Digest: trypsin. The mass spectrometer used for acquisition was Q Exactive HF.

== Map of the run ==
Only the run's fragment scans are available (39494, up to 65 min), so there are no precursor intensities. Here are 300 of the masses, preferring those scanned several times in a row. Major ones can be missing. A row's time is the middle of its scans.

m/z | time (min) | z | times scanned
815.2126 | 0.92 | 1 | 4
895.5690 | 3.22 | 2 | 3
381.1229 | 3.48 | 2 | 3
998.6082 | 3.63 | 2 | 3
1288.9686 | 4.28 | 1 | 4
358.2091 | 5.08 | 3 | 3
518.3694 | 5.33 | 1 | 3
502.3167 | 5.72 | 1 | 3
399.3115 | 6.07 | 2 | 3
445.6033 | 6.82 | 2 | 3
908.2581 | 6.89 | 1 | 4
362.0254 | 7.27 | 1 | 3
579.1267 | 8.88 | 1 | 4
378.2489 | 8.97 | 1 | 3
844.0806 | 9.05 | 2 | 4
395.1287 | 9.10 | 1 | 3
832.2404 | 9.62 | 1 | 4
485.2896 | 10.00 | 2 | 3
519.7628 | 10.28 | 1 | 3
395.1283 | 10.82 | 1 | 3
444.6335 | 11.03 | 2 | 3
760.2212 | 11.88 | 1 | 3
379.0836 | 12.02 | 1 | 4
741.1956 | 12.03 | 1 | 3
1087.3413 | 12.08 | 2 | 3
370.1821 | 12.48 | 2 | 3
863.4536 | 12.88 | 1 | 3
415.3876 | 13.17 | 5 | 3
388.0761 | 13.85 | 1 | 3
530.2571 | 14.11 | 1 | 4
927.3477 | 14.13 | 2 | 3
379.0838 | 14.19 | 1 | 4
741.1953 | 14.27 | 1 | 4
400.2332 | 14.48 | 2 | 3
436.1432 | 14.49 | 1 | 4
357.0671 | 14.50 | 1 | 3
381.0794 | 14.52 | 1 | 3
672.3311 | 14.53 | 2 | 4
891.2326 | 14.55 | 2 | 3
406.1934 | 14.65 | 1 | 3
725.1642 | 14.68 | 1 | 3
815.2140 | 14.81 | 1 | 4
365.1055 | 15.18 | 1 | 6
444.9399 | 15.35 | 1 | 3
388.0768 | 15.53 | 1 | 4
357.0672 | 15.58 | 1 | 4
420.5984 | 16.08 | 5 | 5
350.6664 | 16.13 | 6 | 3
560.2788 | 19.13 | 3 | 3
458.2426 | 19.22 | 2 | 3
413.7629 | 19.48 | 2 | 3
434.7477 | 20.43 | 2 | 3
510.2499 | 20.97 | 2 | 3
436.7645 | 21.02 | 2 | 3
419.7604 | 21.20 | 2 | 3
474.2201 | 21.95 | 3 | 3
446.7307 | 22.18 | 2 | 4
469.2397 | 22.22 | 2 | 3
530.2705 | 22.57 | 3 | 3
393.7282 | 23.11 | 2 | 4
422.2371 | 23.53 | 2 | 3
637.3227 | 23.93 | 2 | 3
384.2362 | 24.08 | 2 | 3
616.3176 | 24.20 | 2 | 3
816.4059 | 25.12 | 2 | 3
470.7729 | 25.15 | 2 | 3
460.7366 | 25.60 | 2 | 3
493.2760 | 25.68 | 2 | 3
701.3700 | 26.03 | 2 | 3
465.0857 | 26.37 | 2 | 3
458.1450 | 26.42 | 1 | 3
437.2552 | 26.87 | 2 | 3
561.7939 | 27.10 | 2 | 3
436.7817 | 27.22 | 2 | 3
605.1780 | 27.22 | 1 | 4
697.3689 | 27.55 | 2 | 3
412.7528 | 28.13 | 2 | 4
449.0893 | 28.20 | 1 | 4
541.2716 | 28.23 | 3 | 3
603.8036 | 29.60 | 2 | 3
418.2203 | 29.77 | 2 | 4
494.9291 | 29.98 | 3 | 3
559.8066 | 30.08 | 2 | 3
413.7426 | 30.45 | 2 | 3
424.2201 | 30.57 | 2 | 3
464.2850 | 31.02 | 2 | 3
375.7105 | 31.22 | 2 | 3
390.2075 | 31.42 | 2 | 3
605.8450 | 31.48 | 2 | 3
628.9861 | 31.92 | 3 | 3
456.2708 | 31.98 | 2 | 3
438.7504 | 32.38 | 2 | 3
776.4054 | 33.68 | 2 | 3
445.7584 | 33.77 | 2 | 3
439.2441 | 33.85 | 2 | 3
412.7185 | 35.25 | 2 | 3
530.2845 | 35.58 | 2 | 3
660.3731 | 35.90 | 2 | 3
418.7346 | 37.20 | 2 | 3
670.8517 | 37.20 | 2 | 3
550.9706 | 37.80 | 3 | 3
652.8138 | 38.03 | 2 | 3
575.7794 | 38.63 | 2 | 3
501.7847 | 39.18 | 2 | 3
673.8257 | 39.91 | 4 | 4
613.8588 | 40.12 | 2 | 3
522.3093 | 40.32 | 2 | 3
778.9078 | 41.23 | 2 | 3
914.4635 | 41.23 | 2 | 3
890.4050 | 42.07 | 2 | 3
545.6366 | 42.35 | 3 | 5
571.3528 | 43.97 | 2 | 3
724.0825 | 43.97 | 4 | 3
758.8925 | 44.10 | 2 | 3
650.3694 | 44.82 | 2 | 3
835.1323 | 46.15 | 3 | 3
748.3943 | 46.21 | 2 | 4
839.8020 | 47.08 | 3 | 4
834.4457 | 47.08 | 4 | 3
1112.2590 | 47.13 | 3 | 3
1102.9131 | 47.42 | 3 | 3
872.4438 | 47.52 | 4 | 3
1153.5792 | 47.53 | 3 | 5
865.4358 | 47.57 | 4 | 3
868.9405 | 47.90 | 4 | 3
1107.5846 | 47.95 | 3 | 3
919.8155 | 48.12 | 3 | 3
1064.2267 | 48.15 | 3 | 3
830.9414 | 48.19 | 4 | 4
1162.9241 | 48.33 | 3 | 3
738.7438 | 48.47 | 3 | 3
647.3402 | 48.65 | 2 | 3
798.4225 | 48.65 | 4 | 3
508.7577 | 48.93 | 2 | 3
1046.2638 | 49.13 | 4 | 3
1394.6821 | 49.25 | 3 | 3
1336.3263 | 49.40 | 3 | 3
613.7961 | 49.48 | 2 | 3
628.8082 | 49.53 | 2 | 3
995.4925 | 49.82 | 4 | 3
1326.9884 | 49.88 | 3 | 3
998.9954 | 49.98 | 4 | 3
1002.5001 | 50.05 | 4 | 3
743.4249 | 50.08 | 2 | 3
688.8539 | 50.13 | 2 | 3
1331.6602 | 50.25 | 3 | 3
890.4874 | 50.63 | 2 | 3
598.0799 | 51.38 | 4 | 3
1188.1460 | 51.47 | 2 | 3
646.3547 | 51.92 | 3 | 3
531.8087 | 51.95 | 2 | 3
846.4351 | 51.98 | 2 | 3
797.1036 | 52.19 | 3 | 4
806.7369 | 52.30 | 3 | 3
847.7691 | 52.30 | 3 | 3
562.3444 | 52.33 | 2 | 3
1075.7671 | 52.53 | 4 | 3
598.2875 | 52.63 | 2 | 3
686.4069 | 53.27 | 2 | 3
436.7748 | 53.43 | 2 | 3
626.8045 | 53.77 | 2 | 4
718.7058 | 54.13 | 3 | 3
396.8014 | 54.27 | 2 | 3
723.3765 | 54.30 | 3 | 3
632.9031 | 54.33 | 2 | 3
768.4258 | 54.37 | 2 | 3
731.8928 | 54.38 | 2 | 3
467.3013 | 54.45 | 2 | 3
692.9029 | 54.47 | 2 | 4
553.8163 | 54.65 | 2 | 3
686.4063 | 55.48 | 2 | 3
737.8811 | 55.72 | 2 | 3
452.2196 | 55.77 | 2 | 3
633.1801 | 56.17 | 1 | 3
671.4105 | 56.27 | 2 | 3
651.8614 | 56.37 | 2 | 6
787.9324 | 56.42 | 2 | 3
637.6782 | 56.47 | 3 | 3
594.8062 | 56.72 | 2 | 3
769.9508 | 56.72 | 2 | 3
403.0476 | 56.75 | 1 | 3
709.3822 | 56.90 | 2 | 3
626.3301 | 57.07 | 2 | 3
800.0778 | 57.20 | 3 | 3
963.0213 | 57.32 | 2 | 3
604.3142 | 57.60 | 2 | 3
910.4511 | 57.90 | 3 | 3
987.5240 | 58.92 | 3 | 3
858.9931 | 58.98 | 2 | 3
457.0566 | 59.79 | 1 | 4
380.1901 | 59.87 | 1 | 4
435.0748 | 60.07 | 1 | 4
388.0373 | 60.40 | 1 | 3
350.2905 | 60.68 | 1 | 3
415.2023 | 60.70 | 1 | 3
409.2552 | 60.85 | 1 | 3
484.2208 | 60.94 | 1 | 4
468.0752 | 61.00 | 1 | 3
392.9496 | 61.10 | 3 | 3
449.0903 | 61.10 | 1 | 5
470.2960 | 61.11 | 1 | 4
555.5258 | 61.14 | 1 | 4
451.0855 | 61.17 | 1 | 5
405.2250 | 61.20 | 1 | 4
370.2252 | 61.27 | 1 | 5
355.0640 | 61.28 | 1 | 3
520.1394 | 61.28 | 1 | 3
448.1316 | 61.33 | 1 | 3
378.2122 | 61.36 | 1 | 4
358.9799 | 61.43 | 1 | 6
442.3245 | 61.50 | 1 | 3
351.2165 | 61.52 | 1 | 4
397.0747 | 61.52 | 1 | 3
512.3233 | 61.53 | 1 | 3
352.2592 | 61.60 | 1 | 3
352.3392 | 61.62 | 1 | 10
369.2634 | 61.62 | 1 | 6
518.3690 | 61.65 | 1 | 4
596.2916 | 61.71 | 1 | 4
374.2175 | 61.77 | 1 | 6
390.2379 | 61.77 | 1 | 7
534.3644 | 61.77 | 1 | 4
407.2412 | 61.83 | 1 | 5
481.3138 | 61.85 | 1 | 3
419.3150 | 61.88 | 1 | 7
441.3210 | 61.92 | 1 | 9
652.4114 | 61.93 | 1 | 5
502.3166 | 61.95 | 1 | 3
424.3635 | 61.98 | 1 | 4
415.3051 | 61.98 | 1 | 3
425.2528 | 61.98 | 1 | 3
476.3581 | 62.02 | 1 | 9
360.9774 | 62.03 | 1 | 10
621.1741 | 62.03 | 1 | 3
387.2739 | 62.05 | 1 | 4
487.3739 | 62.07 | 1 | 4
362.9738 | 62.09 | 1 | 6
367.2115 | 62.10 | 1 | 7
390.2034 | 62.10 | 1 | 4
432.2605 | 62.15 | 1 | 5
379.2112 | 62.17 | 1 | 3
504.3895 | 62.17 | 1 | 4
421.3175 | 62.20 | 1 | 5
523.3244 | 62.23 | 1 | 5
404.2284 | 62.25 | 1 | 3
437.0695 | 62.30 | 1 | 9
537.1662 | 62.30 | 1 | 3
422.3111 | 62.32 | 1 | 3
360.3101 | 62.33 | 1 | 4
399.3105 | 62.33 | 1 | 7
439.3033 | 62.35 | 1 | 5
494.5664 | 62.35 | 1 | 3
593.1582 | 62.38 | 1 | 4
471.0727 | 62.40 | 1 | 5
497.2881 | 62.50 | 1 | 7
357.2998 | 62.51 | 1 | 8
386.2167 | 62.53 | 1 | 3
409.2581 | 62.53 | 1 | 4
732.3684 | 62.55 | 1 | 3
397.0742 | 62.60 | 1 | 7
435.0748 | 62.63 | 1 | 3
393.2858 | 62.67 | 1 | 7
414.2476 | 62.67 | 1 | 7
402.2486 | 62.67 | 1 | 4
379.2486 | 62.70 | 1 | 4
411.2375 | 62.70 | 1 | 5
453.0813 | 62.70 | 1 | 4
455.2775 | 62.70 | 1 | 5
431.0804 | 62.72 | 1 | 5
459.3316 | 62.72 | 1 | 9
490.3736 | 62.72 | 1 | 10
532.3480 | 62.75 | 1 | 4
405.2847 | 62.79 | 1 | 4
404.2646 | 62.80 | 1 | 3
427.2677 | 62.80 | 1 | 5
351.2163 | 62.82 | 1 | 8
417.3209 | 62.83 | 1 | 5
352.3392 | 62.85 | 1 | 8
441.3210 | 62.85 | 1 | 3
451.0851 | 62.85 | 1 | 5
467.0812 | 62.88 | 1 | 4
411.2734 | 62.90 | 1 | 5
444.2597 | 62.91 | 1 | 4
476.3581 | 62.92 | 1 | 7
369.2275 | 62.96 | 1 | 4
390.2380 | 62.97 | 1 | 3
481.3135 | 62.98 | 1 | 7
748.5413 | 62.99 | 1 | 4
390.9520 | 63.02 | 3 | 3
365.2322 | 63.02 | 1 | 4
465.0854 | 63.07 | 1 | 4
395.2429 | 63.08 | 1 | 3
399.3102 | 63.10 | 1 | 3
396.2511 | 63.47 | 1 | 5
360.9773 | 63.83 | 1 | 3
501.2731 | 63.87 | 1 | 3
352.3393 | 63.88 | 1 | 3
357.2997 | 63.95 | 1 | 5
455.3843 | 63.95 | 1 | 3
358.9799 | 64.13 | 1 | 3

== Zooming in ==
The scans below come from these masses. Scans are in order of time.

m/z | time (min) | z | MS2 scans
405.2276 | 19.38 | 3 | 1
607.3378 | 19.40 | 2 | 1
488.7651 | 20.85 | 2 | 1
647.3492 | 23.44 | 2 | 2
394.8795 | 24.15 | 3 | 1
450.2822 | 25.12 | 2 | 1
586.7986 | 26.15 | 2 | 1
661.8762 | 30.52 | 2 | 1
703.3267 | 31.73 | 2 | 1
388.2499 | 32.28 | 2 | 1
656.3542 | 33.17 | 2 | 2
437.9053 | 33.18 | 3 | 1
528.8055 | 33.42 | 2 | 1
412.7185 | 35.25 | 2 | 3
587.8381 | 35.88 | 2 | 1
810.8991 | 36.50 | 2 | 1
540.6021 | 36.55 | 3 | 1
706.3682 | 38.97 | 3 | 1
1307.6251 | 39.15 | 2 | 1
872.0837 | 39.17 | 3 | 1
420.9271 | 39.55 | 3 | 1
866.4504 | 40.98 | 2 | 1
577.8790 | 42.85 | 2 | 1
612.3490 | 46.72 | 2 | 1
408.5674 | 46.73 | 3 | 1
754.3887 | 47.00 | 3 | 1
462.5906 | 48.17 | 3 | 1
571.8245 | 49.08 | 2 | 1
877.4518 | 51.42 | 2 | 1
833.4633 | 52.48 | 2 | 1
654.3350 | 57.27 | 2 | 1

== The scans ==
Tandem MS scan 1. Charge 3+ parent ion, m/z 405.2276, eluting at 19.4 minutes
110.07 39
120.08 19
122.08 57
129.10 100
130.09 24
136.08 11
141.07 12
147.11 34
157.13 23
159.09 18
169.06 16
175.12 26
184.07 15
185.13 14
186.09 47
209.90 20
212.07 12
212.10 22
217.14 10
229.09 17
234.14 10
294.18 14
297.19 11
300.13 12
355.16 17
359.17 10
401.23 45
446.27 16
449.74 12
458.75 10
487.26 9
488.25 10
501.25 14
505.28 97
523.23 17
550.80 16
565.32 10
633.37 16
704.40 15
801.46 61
Annotated peaks:
y1 +K 147.11
y2 +F 294.18
y4 +PN 505.28
y5 +K 633.37
y6 +A 704.40
y7 +P 801.46
y7²⁺ 401.23
y10²⁺ +ANN 550.80
b2 +IA 185.13
y1-H2O 129.10
y1-NH3 130.09
y4-H2O 487.26
y4-NH3 488.25
y8-NH3²⁺ 449.74
a2 157.13
int AN 186.09
int NP 212.10
int NN 229.09
int PAK 297.19
int ANN 300.13
int PNF 359.17
imm F 120.08
Potential peptides:
  IANNPAKPNFK [near certain, 99%]

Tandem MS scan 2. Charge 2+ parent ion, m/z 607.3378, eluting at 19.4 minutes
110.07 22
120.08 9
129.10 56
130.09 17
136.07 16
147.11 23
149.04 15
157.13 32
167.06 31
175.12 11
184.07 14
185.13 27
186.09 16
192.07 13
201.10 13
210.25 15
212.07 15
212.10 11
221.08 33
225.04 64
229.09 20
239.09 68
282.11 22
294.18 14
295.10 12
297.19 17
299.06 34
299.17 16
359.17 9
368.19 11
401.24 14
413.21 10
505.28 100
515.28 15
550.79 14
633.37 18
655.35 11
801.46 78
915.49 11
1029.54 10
The same neutral mass as scan 1, in a different charge state and at about the same time. Recurring here: that scan's b2, y1, y2, y4, y5, y7, y7²⁺ and y10²⁺.
Annotated peaks:
y1 +K 147.11
y2 +F 294.18
y4 +PN 505.28
y5 +K 633.37
y7 +PA 801.46
y7²⁺ 401.24
y9 +NN 1029.54
y9²⁺ 515.28
y10²⁺ +A 550.79
b2 +IA 185.13
b3 +N 299.17
b4 +N 413.21
y1-H2O 129.10
y1-NH3 130.09
a2 157.13
int AN 186.09
int NN-CO 201.10
int NP 212.10
int NN 229.09
int PAK 297.19
int PNF 359.17
int PAKPNF 655.35
imm F 120.08
Potential peptides:
  IANNPAKPNFK [near certain, 99%]

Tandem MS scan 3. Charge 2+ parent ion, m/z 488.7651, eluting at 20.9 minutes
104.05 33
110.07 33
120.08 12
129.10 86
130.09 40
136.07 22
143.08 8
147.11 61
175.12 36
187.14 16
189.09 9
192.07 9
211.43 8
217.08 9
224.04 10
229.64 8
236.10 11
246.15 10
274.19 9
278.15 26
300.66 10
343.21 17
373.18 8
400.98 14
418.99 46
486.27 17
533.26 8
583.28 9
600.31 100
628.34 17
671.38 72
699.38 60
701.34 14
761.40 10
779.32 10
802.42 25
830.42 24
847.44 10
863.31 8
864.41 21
Annotated peaks:
y1 +K 147.11
y2 +M 278.15
b3 +RDT 373.18
b4 +I 486.27
b5 +N 600.31
b5²⁺ 300.66
b6 +V 699.38
b7 +M 830.42
y1-H2O 129.10
y1-NH3 130.09
b5-NH3 583.28
a6 671.38
a7 802.42
int DT-CO 189.09
int DT 217.08
imm M 104.05
Potential peptides:
  RDTINVMK [near certain, 99%]

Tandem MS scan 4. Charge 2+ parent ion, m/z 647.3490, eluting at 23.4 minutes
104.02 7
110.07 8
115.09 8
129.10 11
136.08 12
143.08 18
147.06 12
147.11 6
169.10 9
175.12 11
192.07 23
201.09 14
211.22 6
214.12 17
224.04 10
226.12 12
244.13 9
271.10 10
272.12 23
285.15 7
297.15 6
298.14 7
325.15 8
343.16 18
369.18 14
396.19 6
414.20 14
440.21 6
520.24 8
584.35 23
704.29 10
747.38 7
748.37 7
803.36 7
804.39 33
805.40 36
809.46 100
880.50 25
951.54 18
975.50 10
Annotated peaks:
y1 +R 175.12
y6 584.35
y8 +PQ 809.46
y9 +A 880.50
y10 +A 951.54
b2 +AA 143.08
b3 +A 214.12
b4 +E 343.16
b5 +A 414.20
b4-H2O 325.15
b5-H2O 396.19
a2 115.09
int AP 169.10
int AE 201.09
int PQ 226.12
int AAE 272.12
int APQ 297.15
int EAAP 369.18
Potential peptides:
  AAAEAAPQPALAGR [near certain, 99%]

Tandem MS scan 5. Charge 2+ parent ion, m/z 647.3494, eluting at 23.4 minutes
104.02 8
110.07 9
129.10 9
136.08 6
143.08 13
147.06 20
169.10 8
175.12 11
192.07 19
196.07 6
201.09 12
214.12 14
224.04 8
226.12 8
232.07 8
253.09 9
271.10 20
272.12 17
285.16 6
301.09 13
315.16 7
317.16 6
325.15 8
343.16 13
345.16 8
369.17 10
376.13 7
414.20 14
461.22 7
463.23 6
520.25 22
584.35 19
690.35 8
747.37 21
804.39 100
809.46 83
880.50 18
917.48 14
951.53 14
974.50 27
The same precursor as scan 4 and at about the same time. Recurring here: that scan's b3, b4, b5, y1, y6, y8, y9 and y10.
Annotated peaks:
y1 +R 175.12
y6 584.35
y8 +PQ 809.46
y9 +A 880.50
y10 +A 951.53
b2 +AA 143.08
b3 +A 214.12
b4 +E 343.16
b5 +A 414.20
b4-H2O 325.15
b11-NH3 974.50
a4 315.16
int AAE 272.12
int EAAP 369.17
Potential peptides:
  AAAEAAPQPALAGR [near certain, 99%]

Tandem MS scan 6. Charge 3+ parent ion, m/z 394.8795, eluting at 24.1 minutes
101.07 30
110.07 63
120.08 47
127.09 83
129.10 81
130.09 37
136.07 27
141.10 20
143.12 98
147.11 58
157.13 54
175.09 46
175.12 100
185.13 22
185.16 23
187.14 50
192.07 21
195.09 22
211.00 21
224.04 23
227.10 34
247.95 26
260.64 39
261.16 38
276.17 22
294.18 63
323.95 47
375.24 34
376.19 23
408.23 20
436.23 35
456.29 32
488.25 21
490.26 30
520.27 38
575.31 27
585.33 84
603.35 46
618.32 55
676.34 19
Annotated peaks:
y1 +K 147.11
y2 +F 294.18
y4 +PE 520.27
y4²⁺ 260.64
b4 436.23
y1-H2O 129.10
y1-NH3 130.09
y2-H2O 276.17
a2 143.12
a4 408.23
imm Q 101.07
imm H 110.07
imm F 120.08
Potential peptides:
  LGHQINPEFK [very likely, 90%]

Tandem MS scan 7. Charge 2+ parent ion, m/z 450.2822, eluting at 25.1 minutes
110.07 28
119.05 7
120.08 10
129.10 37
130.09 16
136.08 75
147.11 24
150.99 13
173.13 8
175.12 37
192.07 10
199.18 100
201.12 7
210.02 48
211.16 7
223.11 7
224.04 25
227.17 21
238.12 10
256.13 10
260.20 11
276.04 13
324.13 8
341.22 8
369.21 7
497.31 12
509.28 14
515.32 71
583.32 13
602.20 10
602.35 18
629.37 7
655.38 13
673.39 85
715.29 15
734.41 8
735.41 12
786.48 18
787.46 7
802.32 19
Annotated peaks:
y1 +K 147.11
y2 +I 260.20
y5 +PGT 515.32
y6 +S 602.35
y7 +A 673.39
y8 +I 786.48
b2 +II 227.17
y1-H2O 129.10
y1-NH3 130.09
y4-NH3²⁺ 201.12
y5-H2O 497.31
y7-H2O 655.38
a2 199.18
int ASP-H2O 238.12
int ASP 256.13
int IASP 369.21
Potential peptides:
  IIASPGTIK [near certain, 99%]

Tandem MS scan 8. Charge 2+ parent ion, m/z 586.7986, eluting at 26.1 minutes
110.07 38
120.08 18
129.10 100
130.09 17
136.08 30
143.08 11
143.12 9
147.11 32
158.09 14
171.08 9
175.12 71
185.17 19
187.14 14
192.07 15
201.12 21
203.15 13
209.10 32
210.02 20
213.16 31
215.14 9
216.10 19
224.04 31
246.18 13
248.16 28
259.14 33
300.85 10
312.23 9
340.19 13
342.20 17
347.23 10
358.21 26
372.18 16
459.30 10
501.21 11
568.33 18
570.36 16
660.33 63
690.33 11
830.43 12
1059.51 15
Annotated peaks:
y1 +R 175.12
y6 660.33
y8 +GL 830.43
y11 +GGD 1059.51
y1-NH3 158.09
y2-NH3 259.14
a2 143.12
Potential peptides:
  IGGDGLPGETTR [very likely, 90%]

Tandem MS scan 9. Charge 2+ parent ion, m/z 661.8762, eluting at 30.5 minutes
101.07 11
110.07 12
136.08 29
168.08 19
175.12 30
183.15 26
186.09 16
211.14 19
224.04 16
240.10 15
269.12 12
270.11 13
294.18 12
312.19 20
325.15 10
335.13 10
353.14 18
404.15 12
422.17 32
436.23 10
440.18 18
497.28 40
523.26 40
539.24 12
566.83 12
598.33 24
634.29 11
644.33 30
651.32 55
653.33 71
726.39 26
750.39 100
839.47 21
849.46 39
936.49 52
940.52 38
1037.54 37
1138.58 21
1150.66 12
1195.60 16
Annotated peaks:
y1 +R 175.12
y4 +PPQ 497.28
y5 +T 598.33
y6 +Q 726.39
y7 +L 839.47
y8 +T 940.52
y10 +PL 1150.66
y10-H2O²⁺ 566.83
imm Q 101.07
Potential peptides:
  ATPLTLQTPPQR [near certain, 99%]

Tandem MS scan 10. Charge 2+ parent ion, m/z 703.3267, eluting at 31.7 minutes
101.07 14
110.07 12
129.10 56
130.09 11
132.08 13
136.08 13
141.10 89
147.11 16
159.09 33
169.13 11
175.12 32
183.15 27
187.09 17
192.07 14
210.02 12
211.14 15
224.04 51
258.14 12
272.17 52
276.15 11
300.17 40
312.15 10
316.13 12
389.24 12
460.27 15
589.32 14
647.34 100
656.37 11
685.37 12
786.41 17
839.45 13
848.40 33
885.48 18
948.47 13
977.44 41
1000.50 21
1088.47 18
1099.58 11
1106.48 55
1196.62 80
Annotated peaks:
y1 +K 147.11
y2 +E 276.15
y3 +L 389.24
y4 +A 460.27
y5 +E 589.32
y8 +GSD 848.40
y9 +E 977.44
y10 +E 1106.48
b2 +IW 300.17
y1-H2O 129.10
y1-NH3 130.09
y2-H2O 258.14
y10-H2O 1088.47
a2 272.17
imm W 159.09
Potential peptides:
  IWEEGSDEALEK [near certain, 99%]

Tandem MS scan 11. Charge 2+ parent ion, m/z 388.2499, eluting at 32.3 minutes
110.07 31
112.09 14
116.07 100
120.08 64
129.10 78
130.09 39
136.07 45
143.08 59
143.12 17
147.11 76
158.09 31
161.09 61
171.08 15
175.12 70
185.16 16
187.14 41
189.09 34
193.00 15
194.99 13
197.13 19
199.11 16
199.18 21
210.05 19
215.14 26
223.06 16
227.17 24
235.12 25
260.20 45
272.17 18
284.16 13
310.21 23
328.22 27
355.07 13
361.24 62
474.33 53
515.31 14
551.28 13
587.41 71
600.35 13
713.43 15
Annotated peaks:
y1 +K 147.11
y2 +L 260.20
y3 +T 361.24
y4 +I 474.33
y5 +L 587.41
b2 +ST 189.09
y1-H2O 129.10
y1-NH3 130.09
b2-H2O 171.08
b3-H2O 284.16
a2 161.09
int TLI-H2O 310.21
int TLI 328.22
Potential peptides:
  STLITLK [near certain, 98%]

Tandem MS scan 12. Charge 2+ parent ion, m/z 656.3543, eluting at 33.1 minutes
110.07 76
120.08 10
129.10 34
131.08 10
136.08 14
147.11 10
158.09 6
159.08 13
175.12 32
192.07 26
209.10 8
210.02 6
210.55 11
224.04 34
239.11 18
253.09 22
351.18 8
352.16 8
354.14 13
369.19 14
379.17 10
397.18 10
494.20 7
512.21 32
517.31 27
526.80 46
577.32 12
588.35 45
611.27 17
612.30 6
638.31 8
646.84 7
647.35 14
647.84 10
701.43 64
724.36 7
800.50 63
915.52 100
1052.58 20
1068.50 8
Annotated peaks:
y1 +R 175.12
y5 517.31
y6 +A 588.35
y7 +L 701.43
y8 +V 800.50
y9 +D 915.52
y10 +H 1052.58
y10²⁺ 526.80
y11²⁺ +T 577.32
b2 +SA 159.08
b4 +TH 397.18
b5 +D 512.21
b6 +V 611.27
b7 +L 724.36
y1-NH3 158.09
b4-H2O 379.17
b5-H2O 494.20
a2 131.08
a4 369.19
precursor-H2O²⁺ 647.35
precursor-NH3²⁺ 647.84
int TH 239.11
int HD 253.09
int HDV 352.16
int THD 354.14
imm H 110.07
Potential peptides:
  SATHDVLAGLTAR [near certain, 99%]

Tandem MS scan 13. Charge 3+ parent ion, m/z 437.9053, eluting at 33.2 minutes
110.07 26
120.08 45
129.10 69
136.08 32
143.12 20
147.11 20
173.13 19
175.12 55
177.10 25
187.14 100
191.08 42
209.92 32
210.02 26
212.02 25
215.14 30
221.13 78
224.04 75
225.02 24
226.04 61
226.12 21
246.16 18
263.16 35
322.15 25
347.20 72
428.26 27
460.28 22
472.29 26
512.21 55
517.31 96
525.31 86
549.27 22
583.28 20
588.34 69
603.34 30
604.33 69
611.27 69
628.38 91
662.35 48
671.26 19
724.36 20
The same neutral mass as scan 12, in a different charge state and at about the same time. The peaks in common include scan 12's b5, b6, b7, y1, y5 and y6.
Annotated peaks:
y1 +R 175.12
y2 +A 246.16
y3 +T 347.20
y4 +L 460.28
y5 +G 517.31
y6 +A 588.34
b5 512.21
b6 +V 611.27
b7 +L 724.36
a6 583.28
imm H 110.07
Potential peptides:
  SATHDVLAGLTAR [near certain, 99%]

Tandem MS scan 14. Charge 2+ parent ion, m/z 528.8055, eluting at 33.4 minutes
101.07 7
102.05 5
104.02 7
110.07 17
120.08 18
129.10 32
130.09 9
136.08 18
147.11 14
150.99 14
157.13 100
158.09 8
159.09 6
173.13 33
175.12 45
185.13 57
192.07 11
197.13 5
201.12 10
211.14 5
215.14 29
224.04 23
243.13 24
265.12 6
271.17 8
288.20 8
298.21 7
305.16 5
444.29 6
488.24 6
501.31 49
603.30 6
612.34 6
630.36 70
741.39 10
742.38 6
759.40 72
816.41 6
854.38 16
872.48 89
Annotated peaks:
y1 +R 175.12
y2 +I 288.20
y4 +GV 444.29
y5 +G 501.31
y6 +E 630.36
y7 +E 759.40
y8 +L 872.48
b2 +AI 185.13
b3 +L 298.21
y1-NH3 158.09
y2-NH3 271.17
y6-H2O 612.34
y7-H2O 741.39
a2 157.13
int LE-CO 215.14
int LE 243.13
imm E 102.05
Potential peptides:
  AILEEGGVIR [near certain, 99%]

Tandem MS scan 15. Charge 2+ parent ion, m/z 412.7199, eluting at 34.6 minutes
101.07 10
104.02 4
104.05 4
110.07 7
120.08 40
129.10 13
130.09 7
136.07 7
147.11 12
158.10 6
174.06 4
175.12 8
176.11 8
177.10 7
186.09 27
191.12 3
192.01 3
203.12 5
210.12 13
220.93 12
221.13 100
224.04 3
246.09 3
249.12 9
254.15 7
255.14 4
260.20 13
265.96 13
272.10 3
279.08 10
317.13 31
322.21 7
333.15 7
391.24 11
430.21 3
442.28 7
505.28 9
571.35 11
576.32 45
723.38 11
Annotated peaks:
y1 +K 147.11
y2 +L 260.20
y3 +M 391.24
y4 +N 505.28
y5 +A 576.32
y6 +F 723.38
b2 +TF 249.12
y1-H2O 129.10
y1-NH3 130.09
a2 221.13
int AN 186.09
int NM 246.09
int ANM 317.13
int FAN 333.15
int ANML 430.21
imm M 104.05
imm F 120.08
Potential peptides:
  TFANMLK [near certain, 99%]

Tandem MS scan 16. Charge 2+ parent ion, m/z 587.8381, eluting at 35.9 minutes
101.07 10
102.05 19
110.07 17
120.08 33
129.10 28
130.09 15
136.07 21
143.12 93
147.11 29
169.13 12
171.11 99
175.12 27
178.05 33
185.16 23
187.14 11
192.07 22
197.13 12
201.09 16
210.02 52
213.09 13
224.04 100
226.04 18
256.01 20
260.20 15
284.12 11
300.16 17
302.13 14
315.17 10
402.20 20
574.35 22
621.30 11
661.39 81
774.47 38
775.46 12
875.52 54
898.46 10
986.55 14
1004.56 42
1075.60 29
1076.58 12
Annotated peaks:
y1 +K 147.11
y2 +L 260.20
y5 +SNL 574.35
y6 +S 661.39
y7 +L 774.47
y8 +T 875.52
y9 +E 1004.56
y10 +A 1075.60
b2 +VA 171.11
b3 +E 300.16
y1-H2O 129.10
y1-NH3 130.09
y9-H2O 986.55
a2 143.12
int AE 201.09
int AET-H2O 284.12
int AET 302.13
int SNL 315.17
int LSSN 402.20
imm E 102.05
Potential peptides:
  VAETLSSNLLK [near certain, 99%]

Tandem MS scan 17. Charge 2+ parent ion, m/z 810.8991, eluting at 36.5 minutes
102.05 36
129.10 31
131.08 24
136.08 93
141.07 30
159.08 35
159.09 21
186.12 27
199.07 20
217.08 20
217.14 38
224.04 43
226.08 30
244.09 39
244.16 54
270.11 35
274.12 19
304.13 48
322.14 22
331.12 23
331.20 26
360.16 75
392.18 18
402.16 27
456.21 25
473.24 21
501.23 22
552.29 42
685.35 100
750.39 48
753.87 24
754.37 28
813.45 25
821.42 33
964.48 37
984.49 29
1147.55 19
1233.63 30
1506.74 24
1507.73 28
Annotated peaks:
y5 552.29
y7 +PT 750.39
y8 +A 821.42
y9 +Y 984.49
y10 +Y 1147.55
b3 +MID 360.16
b4 +L 473.24
y1-H2O 129.10
a2 217.14
int DLY 392.18
imm Y 136.08
Potential peptides:
  MIDLYYAPTPNGHK isolated at M+1 [very likely, 90%]

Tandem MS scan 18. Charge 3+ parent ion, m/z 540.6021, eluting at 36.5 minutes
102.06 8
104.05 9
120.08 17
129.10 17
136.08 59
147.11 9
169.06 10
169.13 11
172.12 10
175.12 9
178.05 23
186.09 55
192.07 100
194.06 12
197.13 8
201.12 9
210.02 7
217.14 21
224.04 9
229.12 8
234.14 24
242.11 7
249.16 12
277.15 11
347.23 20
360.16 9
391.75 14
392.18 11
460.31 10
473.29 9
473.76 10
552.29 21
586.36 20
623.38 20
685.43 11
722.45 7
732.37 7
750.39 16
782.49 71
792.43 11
Annotated peaks:
y1 +K 147.11
y5 552.29
y7 +PT 750.39
b3 +MID 360.16
y1-H2O 129.10
y7-H2O 732.37
a2 217.14
int DLY 392.18
imm M 104.05
imm Y 136.08
Potential peptides:
  MIDLYYAPTPNGHK [very likely, 90%]

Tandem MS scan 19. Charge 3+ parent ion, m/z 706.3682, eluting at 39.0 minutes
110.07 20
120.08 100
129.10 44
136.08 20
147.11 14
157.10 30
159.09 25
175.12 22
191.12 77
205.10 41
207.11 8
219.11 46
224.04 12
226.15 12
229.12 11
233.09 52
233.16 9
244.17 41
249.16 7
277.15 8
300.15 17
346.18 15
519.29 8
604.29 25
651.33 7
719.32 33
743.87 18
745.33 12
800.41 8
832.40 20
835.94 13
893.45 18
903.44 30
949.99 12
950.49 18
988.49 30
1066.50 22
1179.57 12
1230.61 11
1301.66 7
Annotated peaks:
y1 +K 147.11
y2 +P 244.17
y8 988.49
y11 +GGK 1230.61
y12 +A 1301.66
y12²⁺ 651.33
y15²⁺ +LNA 800.41
y16²⁺ +A 835.94
y17²⁺ +D 893.45
y18²⁺ +L 949.99
b2 +AF 219.11
b15²⁺ 743.87
y1-H2O 129.10
y2-H2O 226.15
a2 191.12
int LD 229.12
int LDA 300.15
int PMEQMK 745.33
imm F 120.08
y18²⁺ M+1 950.49
Potential peptides:
  AFLDALNAAGGKPMEQMKPK [near certain, 99%]

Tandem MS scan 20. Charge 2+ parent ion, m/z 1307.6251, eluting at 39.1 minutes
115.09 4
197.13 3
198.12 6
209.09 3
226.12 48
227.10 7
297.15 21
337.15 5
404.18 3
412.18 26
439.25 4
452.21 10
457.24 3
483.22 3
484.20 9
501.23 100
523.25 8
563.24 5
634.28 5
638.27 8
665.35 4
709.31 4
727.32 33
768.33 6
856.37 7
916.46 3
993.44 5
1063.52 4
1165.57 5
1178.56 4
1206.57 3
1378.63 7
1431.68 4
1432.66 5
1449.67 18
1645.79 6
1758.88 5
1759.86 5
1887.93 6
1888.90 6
Annotated peaks:
y4 404.18
y5 +P 501.23
y7 +PE 727.32
y8 +E 856.37
y11 +PVI 1165.57
b4 457.24
b8 916.46
b9 +F 1063.52
b10 +D 1178.56
b12 +EA 1378.63
b13 +A 1449.67
b15 +PV 1645.79
b16 +I 1758.88
b17 +E 1887.93
y5-H2O 483.22
y5-NH3 484.20
y7-H2O 709.31
b2-H2O 197.13
int QP-CO 198.12
int EP-H2O 209.09
int QP 226.12
int EP 227.10
int PQA 297.15
int PQAD 412.18
int PVIE 439.25
int PEPQ 452.21
int PEPQA 523.25
int PEPQAD 638.27
int PVIEPE 665.35
Potential peptides:
  LTNQPQPHFDEAAPVIEPEPQADA [very likely, 90%]

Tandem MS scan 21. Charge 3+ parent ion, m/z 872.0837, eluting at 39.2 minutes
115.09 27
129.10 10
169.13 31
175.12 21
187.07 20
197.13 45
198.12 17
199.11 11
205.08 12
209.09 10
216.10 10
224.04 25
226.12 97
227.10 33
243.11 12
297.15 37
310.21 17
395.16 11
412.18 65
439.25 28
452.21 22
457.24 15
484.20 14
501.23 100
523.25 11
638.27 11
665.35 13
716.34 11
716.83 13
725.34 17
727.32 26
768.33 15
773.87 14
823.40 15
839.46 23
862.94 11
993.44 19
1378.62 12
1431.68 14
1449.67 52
The same neutral mass as scan 20, at another charge and at about the same time. Shared peaks include that scan's b4, b12, b13, y5 and y7.
Annotated peaks:
y2 +DA 205.08
y5 +PQA 501.23
y7 +PE 727.32
b4 457.24
b12 1378.62
b13 +A 1449.67
b13²⁺ 725.34
b14²⁺ +P 773.87
b15²⁺ +V 823.40
y2-H2O 187.07
y5-NH3 484.20
b2-H2O 197.13
b13-H2O²⁺ 716.34
int PQA 297.15
int PVI 310.21
int PQAD 412.18
int PVIE 439.25
int PEPQ 452.21
int PEPQA 523.25
int PEPQAD 638.27
int PVIEPE 665.35
b13-H2O²⁺ M+1 716.83
Potential peptides:
  LTNQPQPHFDEAAPVIEPEPQADA [very likely, 90%]

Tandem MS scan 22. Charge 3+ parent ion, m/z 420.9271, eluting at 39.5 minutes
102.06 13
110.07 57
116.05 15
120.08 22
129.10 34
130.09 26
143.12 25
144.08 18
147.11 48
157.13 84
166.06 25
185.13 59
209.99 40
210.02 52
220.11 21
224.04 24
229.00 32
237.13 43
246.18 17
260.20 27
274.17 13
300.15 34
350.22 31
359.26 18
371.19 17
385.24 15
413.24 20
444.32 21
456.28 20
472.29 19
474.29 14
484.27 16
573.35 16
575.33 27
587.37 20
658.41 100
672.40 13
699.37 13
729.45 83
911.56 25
Annotated peaks:
y1 +K 147.11
y2 +L 260.20
y4 +AL 444.32
y5 +E 573.35
y8 +PQL 911.56
y8²⁺ 456.28
b3 +LVH 350.22
b5 +PQ 575.33
y1-H2O 129.10
y1-NH3 130.09
int QLE 371.19
imm E 102.06
imm H 110.07
Potential peptides:
  LVHPQLEALLK [near certain, 99%]

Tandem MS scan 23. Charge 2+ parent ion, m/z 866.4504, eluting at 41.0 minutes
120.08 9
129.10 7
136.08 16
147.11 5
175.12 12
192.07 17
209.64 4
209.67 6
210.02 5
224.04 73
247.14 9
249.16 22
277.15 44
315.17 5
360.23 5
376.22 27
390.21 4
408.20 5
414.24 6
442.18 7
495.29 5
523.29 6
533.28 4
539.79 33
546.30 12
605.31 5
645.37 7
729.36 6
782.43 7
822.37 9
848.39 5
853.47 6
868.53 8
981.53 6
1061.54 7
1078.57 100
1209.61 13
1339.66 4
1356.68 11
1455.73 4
Annotated peaks:
y1 +R 175.12
y3 +SQ 390.21
y5 +GV 546.30
y6 +V 645.37
y7 +H 782.43
y8 +A 853.47
y10 +GA 981.53
y11 +P 1078.57
y11²⁺ 539.79
y12 +M 1209.61
y12²⁺ 605.31
y13 +F 1356.68
b2 +YL 277.15
b3 +V 376.22
b4 +F 523.29
y11-NH3 1061.54
y13-NH3 1339.66
a2 249.16
a4 495.29
int VF 247.14
int LVF 360.23
int PGAAHV 533.28
imm F 120.08
imm Y 136.08
Potential peptides:
  YLVFMPGAAHVGVSQR [near certain, 99%]

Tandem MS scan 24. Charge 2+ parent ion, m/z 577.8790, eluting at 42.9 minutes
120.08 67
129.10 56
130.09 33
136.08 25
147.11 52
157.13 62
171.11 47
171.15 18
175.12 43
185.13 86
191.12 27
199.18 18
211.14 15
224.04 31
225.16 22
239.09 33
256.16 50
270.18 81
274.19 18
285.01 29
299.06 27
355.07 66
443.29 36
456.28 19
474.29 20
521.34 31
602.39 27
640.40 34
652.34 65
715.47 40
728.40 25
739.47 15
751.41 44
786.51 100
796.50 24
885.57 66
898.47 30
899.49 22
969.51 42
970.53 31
Annotated peaks: none
Potential peptides: unknown

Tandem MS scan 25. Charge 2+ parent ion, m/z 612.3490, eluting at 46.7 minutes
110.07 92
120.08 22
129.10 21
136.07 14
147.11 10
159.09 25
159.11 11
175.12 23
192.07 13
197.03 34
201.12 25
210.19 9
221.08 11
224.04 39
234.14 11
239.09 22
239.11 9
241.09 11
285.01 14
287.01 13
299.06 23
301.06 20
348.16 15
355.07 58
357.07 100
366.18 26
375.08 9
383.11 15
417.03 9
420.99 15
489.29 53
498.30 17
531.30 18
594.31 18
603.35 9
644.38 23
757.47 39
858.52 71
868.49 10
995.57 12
Annotated peaks:
y1 +R 175.12
y4 +WVA 531.30
y5 +L 644.38
y6 +L 757.47
y7 +T 858.52
y8 +H 995.57
y8²⁺ 498.30
b3 +DIH 366.18
y8-H2O²⁺ 489.29
b3-H2O 348.16
a2 201.12
precursor-H2O²⁺ 603.35
int HT 239.11
imm H 110.07
imm W 159.09
Potential peptides:
  DIHTLLWVAR [near certain, 99%]

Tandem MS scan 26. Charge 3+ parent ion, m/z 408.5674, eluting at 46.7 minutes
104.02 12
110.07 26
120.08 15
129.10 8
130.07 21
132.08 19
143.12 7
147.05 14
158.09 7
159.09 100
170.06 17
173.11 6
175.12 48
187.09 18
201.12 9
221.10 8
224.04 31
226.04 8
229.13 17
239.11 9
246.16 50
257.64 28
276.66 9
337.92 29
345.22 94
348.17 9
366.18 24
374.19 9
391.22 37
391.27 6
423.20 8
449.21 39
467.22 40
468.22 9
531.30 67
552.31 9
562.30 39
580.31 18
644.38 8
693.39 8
The same neutral mass as scan 25, at another charge and at about the same time. Recurring here: scan 25's b3, y1 and y4.
Annotated peaks:
y1 +R 175.12
y2 +A 246.16
y3 +V 345.22
y3²⁺ 173.11
y4 +W 531.30
b3 +DIH 366.18
b4 +T 467.22
b5 +L 580.31
b6 +L 693.39
y1-NH3 158.09
y2-NH3 229.13
y4-NH3²⁺ 257.64
b3-H2O 348.17
b4-H2O 449.21
b5-H2O 562.30
a2 201.12
a5 552.31
int HT-H2O 221.10
int HT 239.11
imm H 110.07
imm W 159.09
Potential peptides:
  DIHTLLWVAR [near certain, 99%]

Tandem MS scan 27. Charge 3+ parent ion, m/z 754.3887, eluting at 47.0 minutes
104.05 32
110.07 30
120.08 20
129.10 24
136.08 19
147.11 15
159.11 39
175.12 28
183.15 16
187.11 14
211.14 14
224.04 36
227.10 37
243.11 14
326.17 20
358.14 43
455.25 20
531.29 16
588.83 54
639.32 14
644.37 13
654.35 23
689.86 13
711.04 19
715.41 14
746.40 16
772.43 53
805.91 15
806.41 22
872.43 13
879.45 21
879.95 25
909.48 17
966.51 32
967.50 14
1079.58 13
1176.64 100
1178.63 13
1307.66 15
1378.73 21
Annotated peaks:
y1 +R 175.12
y5 531.29
y6 +L 644.37
y7 +A 715.41
y8 +G 772.43
y9 +H 909.48
y9²⁺ 455.25
y10 +G 966.51
y11 +L 1079.58
y12 +P 1176.64
y12²⁺ 588.83
y13 +M 1307.66
y13²⁺ 654.35
y14 +A 1378.73
y14²⁺ 689.86
y15²⁺ +L 746.40
b3 +MPE 358.14
int PL-CO 183.15
int PL 211.14
int PE 227.10
int NQ 243.11
int PEV 326.17
imm M 104.05
imm H 110.07
Potential peptides:
  MPEVNQALAMPLGHGALGLGER [near certain, 99%]

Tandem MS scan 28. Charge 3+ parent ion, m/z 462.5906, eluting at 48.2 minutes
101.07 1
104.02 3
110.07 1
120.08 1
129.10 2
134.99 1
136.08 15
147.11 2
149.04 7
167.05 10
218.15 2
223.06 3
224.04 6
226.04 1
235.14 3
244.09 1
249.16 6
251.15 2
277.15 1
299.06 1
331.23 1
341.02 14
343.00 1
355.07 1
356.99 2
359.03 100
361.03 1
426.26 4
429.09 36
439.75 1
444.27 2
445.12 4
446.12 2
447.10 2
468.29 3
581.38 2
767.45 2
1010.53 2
Annotated peaks:
y1 +K 147.11
y2 +A 218.15
y3 +L 331.23
y4 +H 468.29
y5 +L 581.38
y6 +W 767.45
y8 +DQ 1010.53
b2 +LY 277.15
y1-H2O 129.10
y7-NH3²⁺ 439.75
a2 249.16
imm Q 101.07
imm H 110.07
imm Y 136.08
Potential peptides:
  LYVDQWLHLAK [near certain, 99%]

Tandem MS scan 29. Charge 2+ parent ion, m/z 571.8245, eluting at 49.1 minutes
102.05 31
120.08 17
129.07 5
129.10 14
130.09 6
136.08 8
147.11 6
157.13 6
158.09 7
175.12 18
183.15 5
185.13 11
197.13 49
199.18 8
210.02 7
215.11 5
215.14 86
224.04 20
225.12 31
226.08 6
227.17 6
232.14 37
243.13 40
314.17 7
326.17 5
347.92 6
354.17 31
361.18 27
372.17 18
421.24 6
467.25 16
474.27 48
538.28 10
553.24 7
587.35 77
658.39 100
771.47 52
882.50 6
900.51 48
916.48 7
Annotated peaks:
y1 +R 175.12
y2 +G 232.14
y3 +E 361.18
y4 +L 474.27
y5 +L 587.35
y6 +A 658.39
y7 +L 771.47
y8 +E 900.51
b2 +EL 243.13
b3 +E 372.17
y1-NH3 158.09
y2-NH3 215.11
y8-H2O 882.50
b2-H2O 225.12
b3-H2O 354.17
b4-H2O 467.25
b5-H2O 538.28
a1 102.05
a2 215.14
int LA-CO 157.13
int LA 185.13
int LL-CO 199.18
int LL 227.17
int ELA 314.17
Potential peptides:
  ELELALLEGR [near certain, 99%]

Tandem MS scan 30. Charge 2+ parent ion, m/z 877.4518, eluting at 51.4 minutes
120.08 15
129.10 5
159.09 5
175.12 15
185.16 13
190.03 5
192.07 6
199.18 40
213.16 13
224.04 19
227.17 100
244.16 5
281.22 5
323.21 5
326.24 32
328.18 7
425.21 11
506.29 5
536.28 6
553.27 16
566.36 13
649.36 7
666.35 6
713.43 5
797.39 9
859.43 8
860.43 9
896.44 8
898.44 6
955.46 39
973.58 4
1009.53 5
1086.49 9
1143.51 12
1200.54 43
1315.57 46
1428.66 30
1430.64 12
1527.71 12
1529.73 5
Annotated peaks:
y1 +R 175.12
y3 +SY 425.21
y4 +Q 553.27
y5 +I 666.35
y6 +M 797.39
y7 +T 898.44
y8 +G 955.46
y9 +M 1086.49
y10 +G 1143.51
y11 +G 1200.54
y12 +D 1315.57
y13 +L 1428.66
y14 +V 1527.71
b2 +IL 227.17
b3 +V 326.24
a2 199.18
int LV-CO 185.16
int LV 213.16
int VLD 328.18
Potential peptides:
  ILVLDGGMGTMIQSYR [near certain, 99%]

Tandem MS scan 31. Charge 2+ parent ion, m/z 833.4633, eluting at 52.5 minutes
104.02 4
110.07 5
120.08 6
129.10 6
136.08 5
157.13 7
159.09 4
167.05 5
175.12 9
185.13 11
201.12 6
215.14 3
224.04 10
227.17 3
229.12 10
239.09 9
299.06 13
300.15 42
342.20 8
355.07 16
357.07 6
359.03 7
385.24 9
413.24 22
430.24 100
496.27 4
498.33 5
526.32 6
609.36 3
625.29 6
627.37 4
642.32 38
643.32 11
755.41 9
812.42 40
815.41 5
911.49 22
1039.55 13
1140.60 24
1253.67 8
Annotated peaks:
y1 +R 175.12
y4 +PAS 430.24
y6 +PD 642.32
y7 +I 755.41
y8 +G 812.42
y9 +V 911.49
y10 +Q 1039.55
y11 +T 1140.60
y12 +L 1253.67
b2 +AI 185.13
b3 +D 300.15
b4 +L 413.24
b5 +L 526.32
b6 +T 627.37
y6-NH3 625.29
b6-H2O 609.36
a2 157.13
a4 385.24
a5 498.33
int ID-CO 201.12
int LT 215.14
int LL 227.17
int ID 229.12
int IDL 342.20
Potential peptides:
  AIDLLTQVGIPDPASR [near certain, 99%]

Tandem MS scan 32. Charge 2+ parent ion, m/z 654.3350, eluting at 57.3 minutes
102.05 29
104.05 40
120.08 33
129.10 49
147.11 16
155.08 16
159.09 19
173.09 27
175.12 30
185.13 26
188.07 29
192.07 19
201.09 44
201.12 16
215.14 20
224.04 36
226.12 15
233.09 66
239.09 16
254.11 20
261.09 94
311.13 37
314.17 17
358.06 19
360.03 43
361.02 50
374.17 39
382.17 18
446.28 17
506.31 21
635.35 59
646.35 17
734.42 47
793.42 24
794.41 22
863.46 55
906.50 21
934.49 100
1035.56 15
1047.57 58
Annotated peaks:
y1 +R 175.12
y4 +ALF 506.31
y5 +E 635.35
y6 +V 734.42
y7 +E 863.46
y8 +A 934.49
y9 +L 1047.57
b2 +ME 261.09
b3 +L 374.17
a2 233.09
int AE-CO 173.09
int LA 185.13
int AE 201.09
int ELA 314.17
imm E 102.05
imm M 104.05
imm F 120.08
Potential peptides:
  MELAEVEALFR [toss-up, 50%]
  MEIAEVEALFR [toss-up, 50%]

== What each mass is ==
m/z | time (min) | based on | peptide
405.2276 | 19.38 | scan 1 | IANNPAKPNFK
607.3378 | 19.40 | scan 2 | IANNPAKPNFK
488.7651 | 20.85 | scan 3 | RDTINVMK
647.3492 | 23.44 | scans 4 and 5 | AAAEAAPQPALAGR
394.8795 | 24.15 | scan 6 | LGHQINPEFK
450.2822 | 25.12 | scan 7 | IIASPGTIK
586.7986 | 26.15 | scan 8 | IGGDGLPGETTR
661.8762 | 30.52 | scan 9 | ATPLTLQTPPQR
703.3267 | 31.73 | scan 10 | IWEEGSDEALEK
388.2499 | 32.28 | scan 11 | STLITLK
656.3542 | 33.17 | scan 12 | SATHDVLAGLTAR
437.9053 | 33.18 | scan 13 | SATHDVLAGLTAR
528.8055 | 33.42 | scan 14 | AILEEGGVIR
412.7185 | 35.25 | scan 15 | TFANMLK
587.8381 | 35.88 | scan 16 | VAETLSSNLLK
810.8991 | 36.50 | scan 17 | MIDLYYAPTPNGHK isolated at M+1
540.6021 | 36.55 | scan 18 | MIDLYYAPTPNGHK
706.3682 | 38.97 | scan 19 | AFLDALNAAGGKPMEQMKPK
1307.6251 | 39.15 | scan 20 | LTNQPQPHFDEAAPVIEPEPQADA
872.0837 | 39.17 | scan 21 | LTNQPQPHFDEAAPVIEPEPQADA
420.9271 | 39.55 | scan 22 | LVHPQLEALLK
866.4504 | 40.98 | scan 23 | YLVFMPGAAHVGVSQR
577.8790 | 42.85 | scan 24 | unlabelled
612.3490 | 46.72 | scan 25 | DIHTLLWVAR
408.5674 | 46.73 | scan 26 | DIHTLLWVAR
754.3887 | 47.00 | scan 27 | MPEVNQALAMPLGHGALGLGER
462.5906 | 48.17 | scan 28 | LYVDQWLHLAK
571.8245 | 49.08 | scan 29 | ELELALLEGR
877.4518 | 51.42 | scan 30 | ILVLDGGMGTMIQSYR
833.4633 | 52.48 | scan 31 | AIDLLTQVGIPDPASR
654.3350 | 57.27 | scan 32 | MELAEVEALFR (I or L uncertain)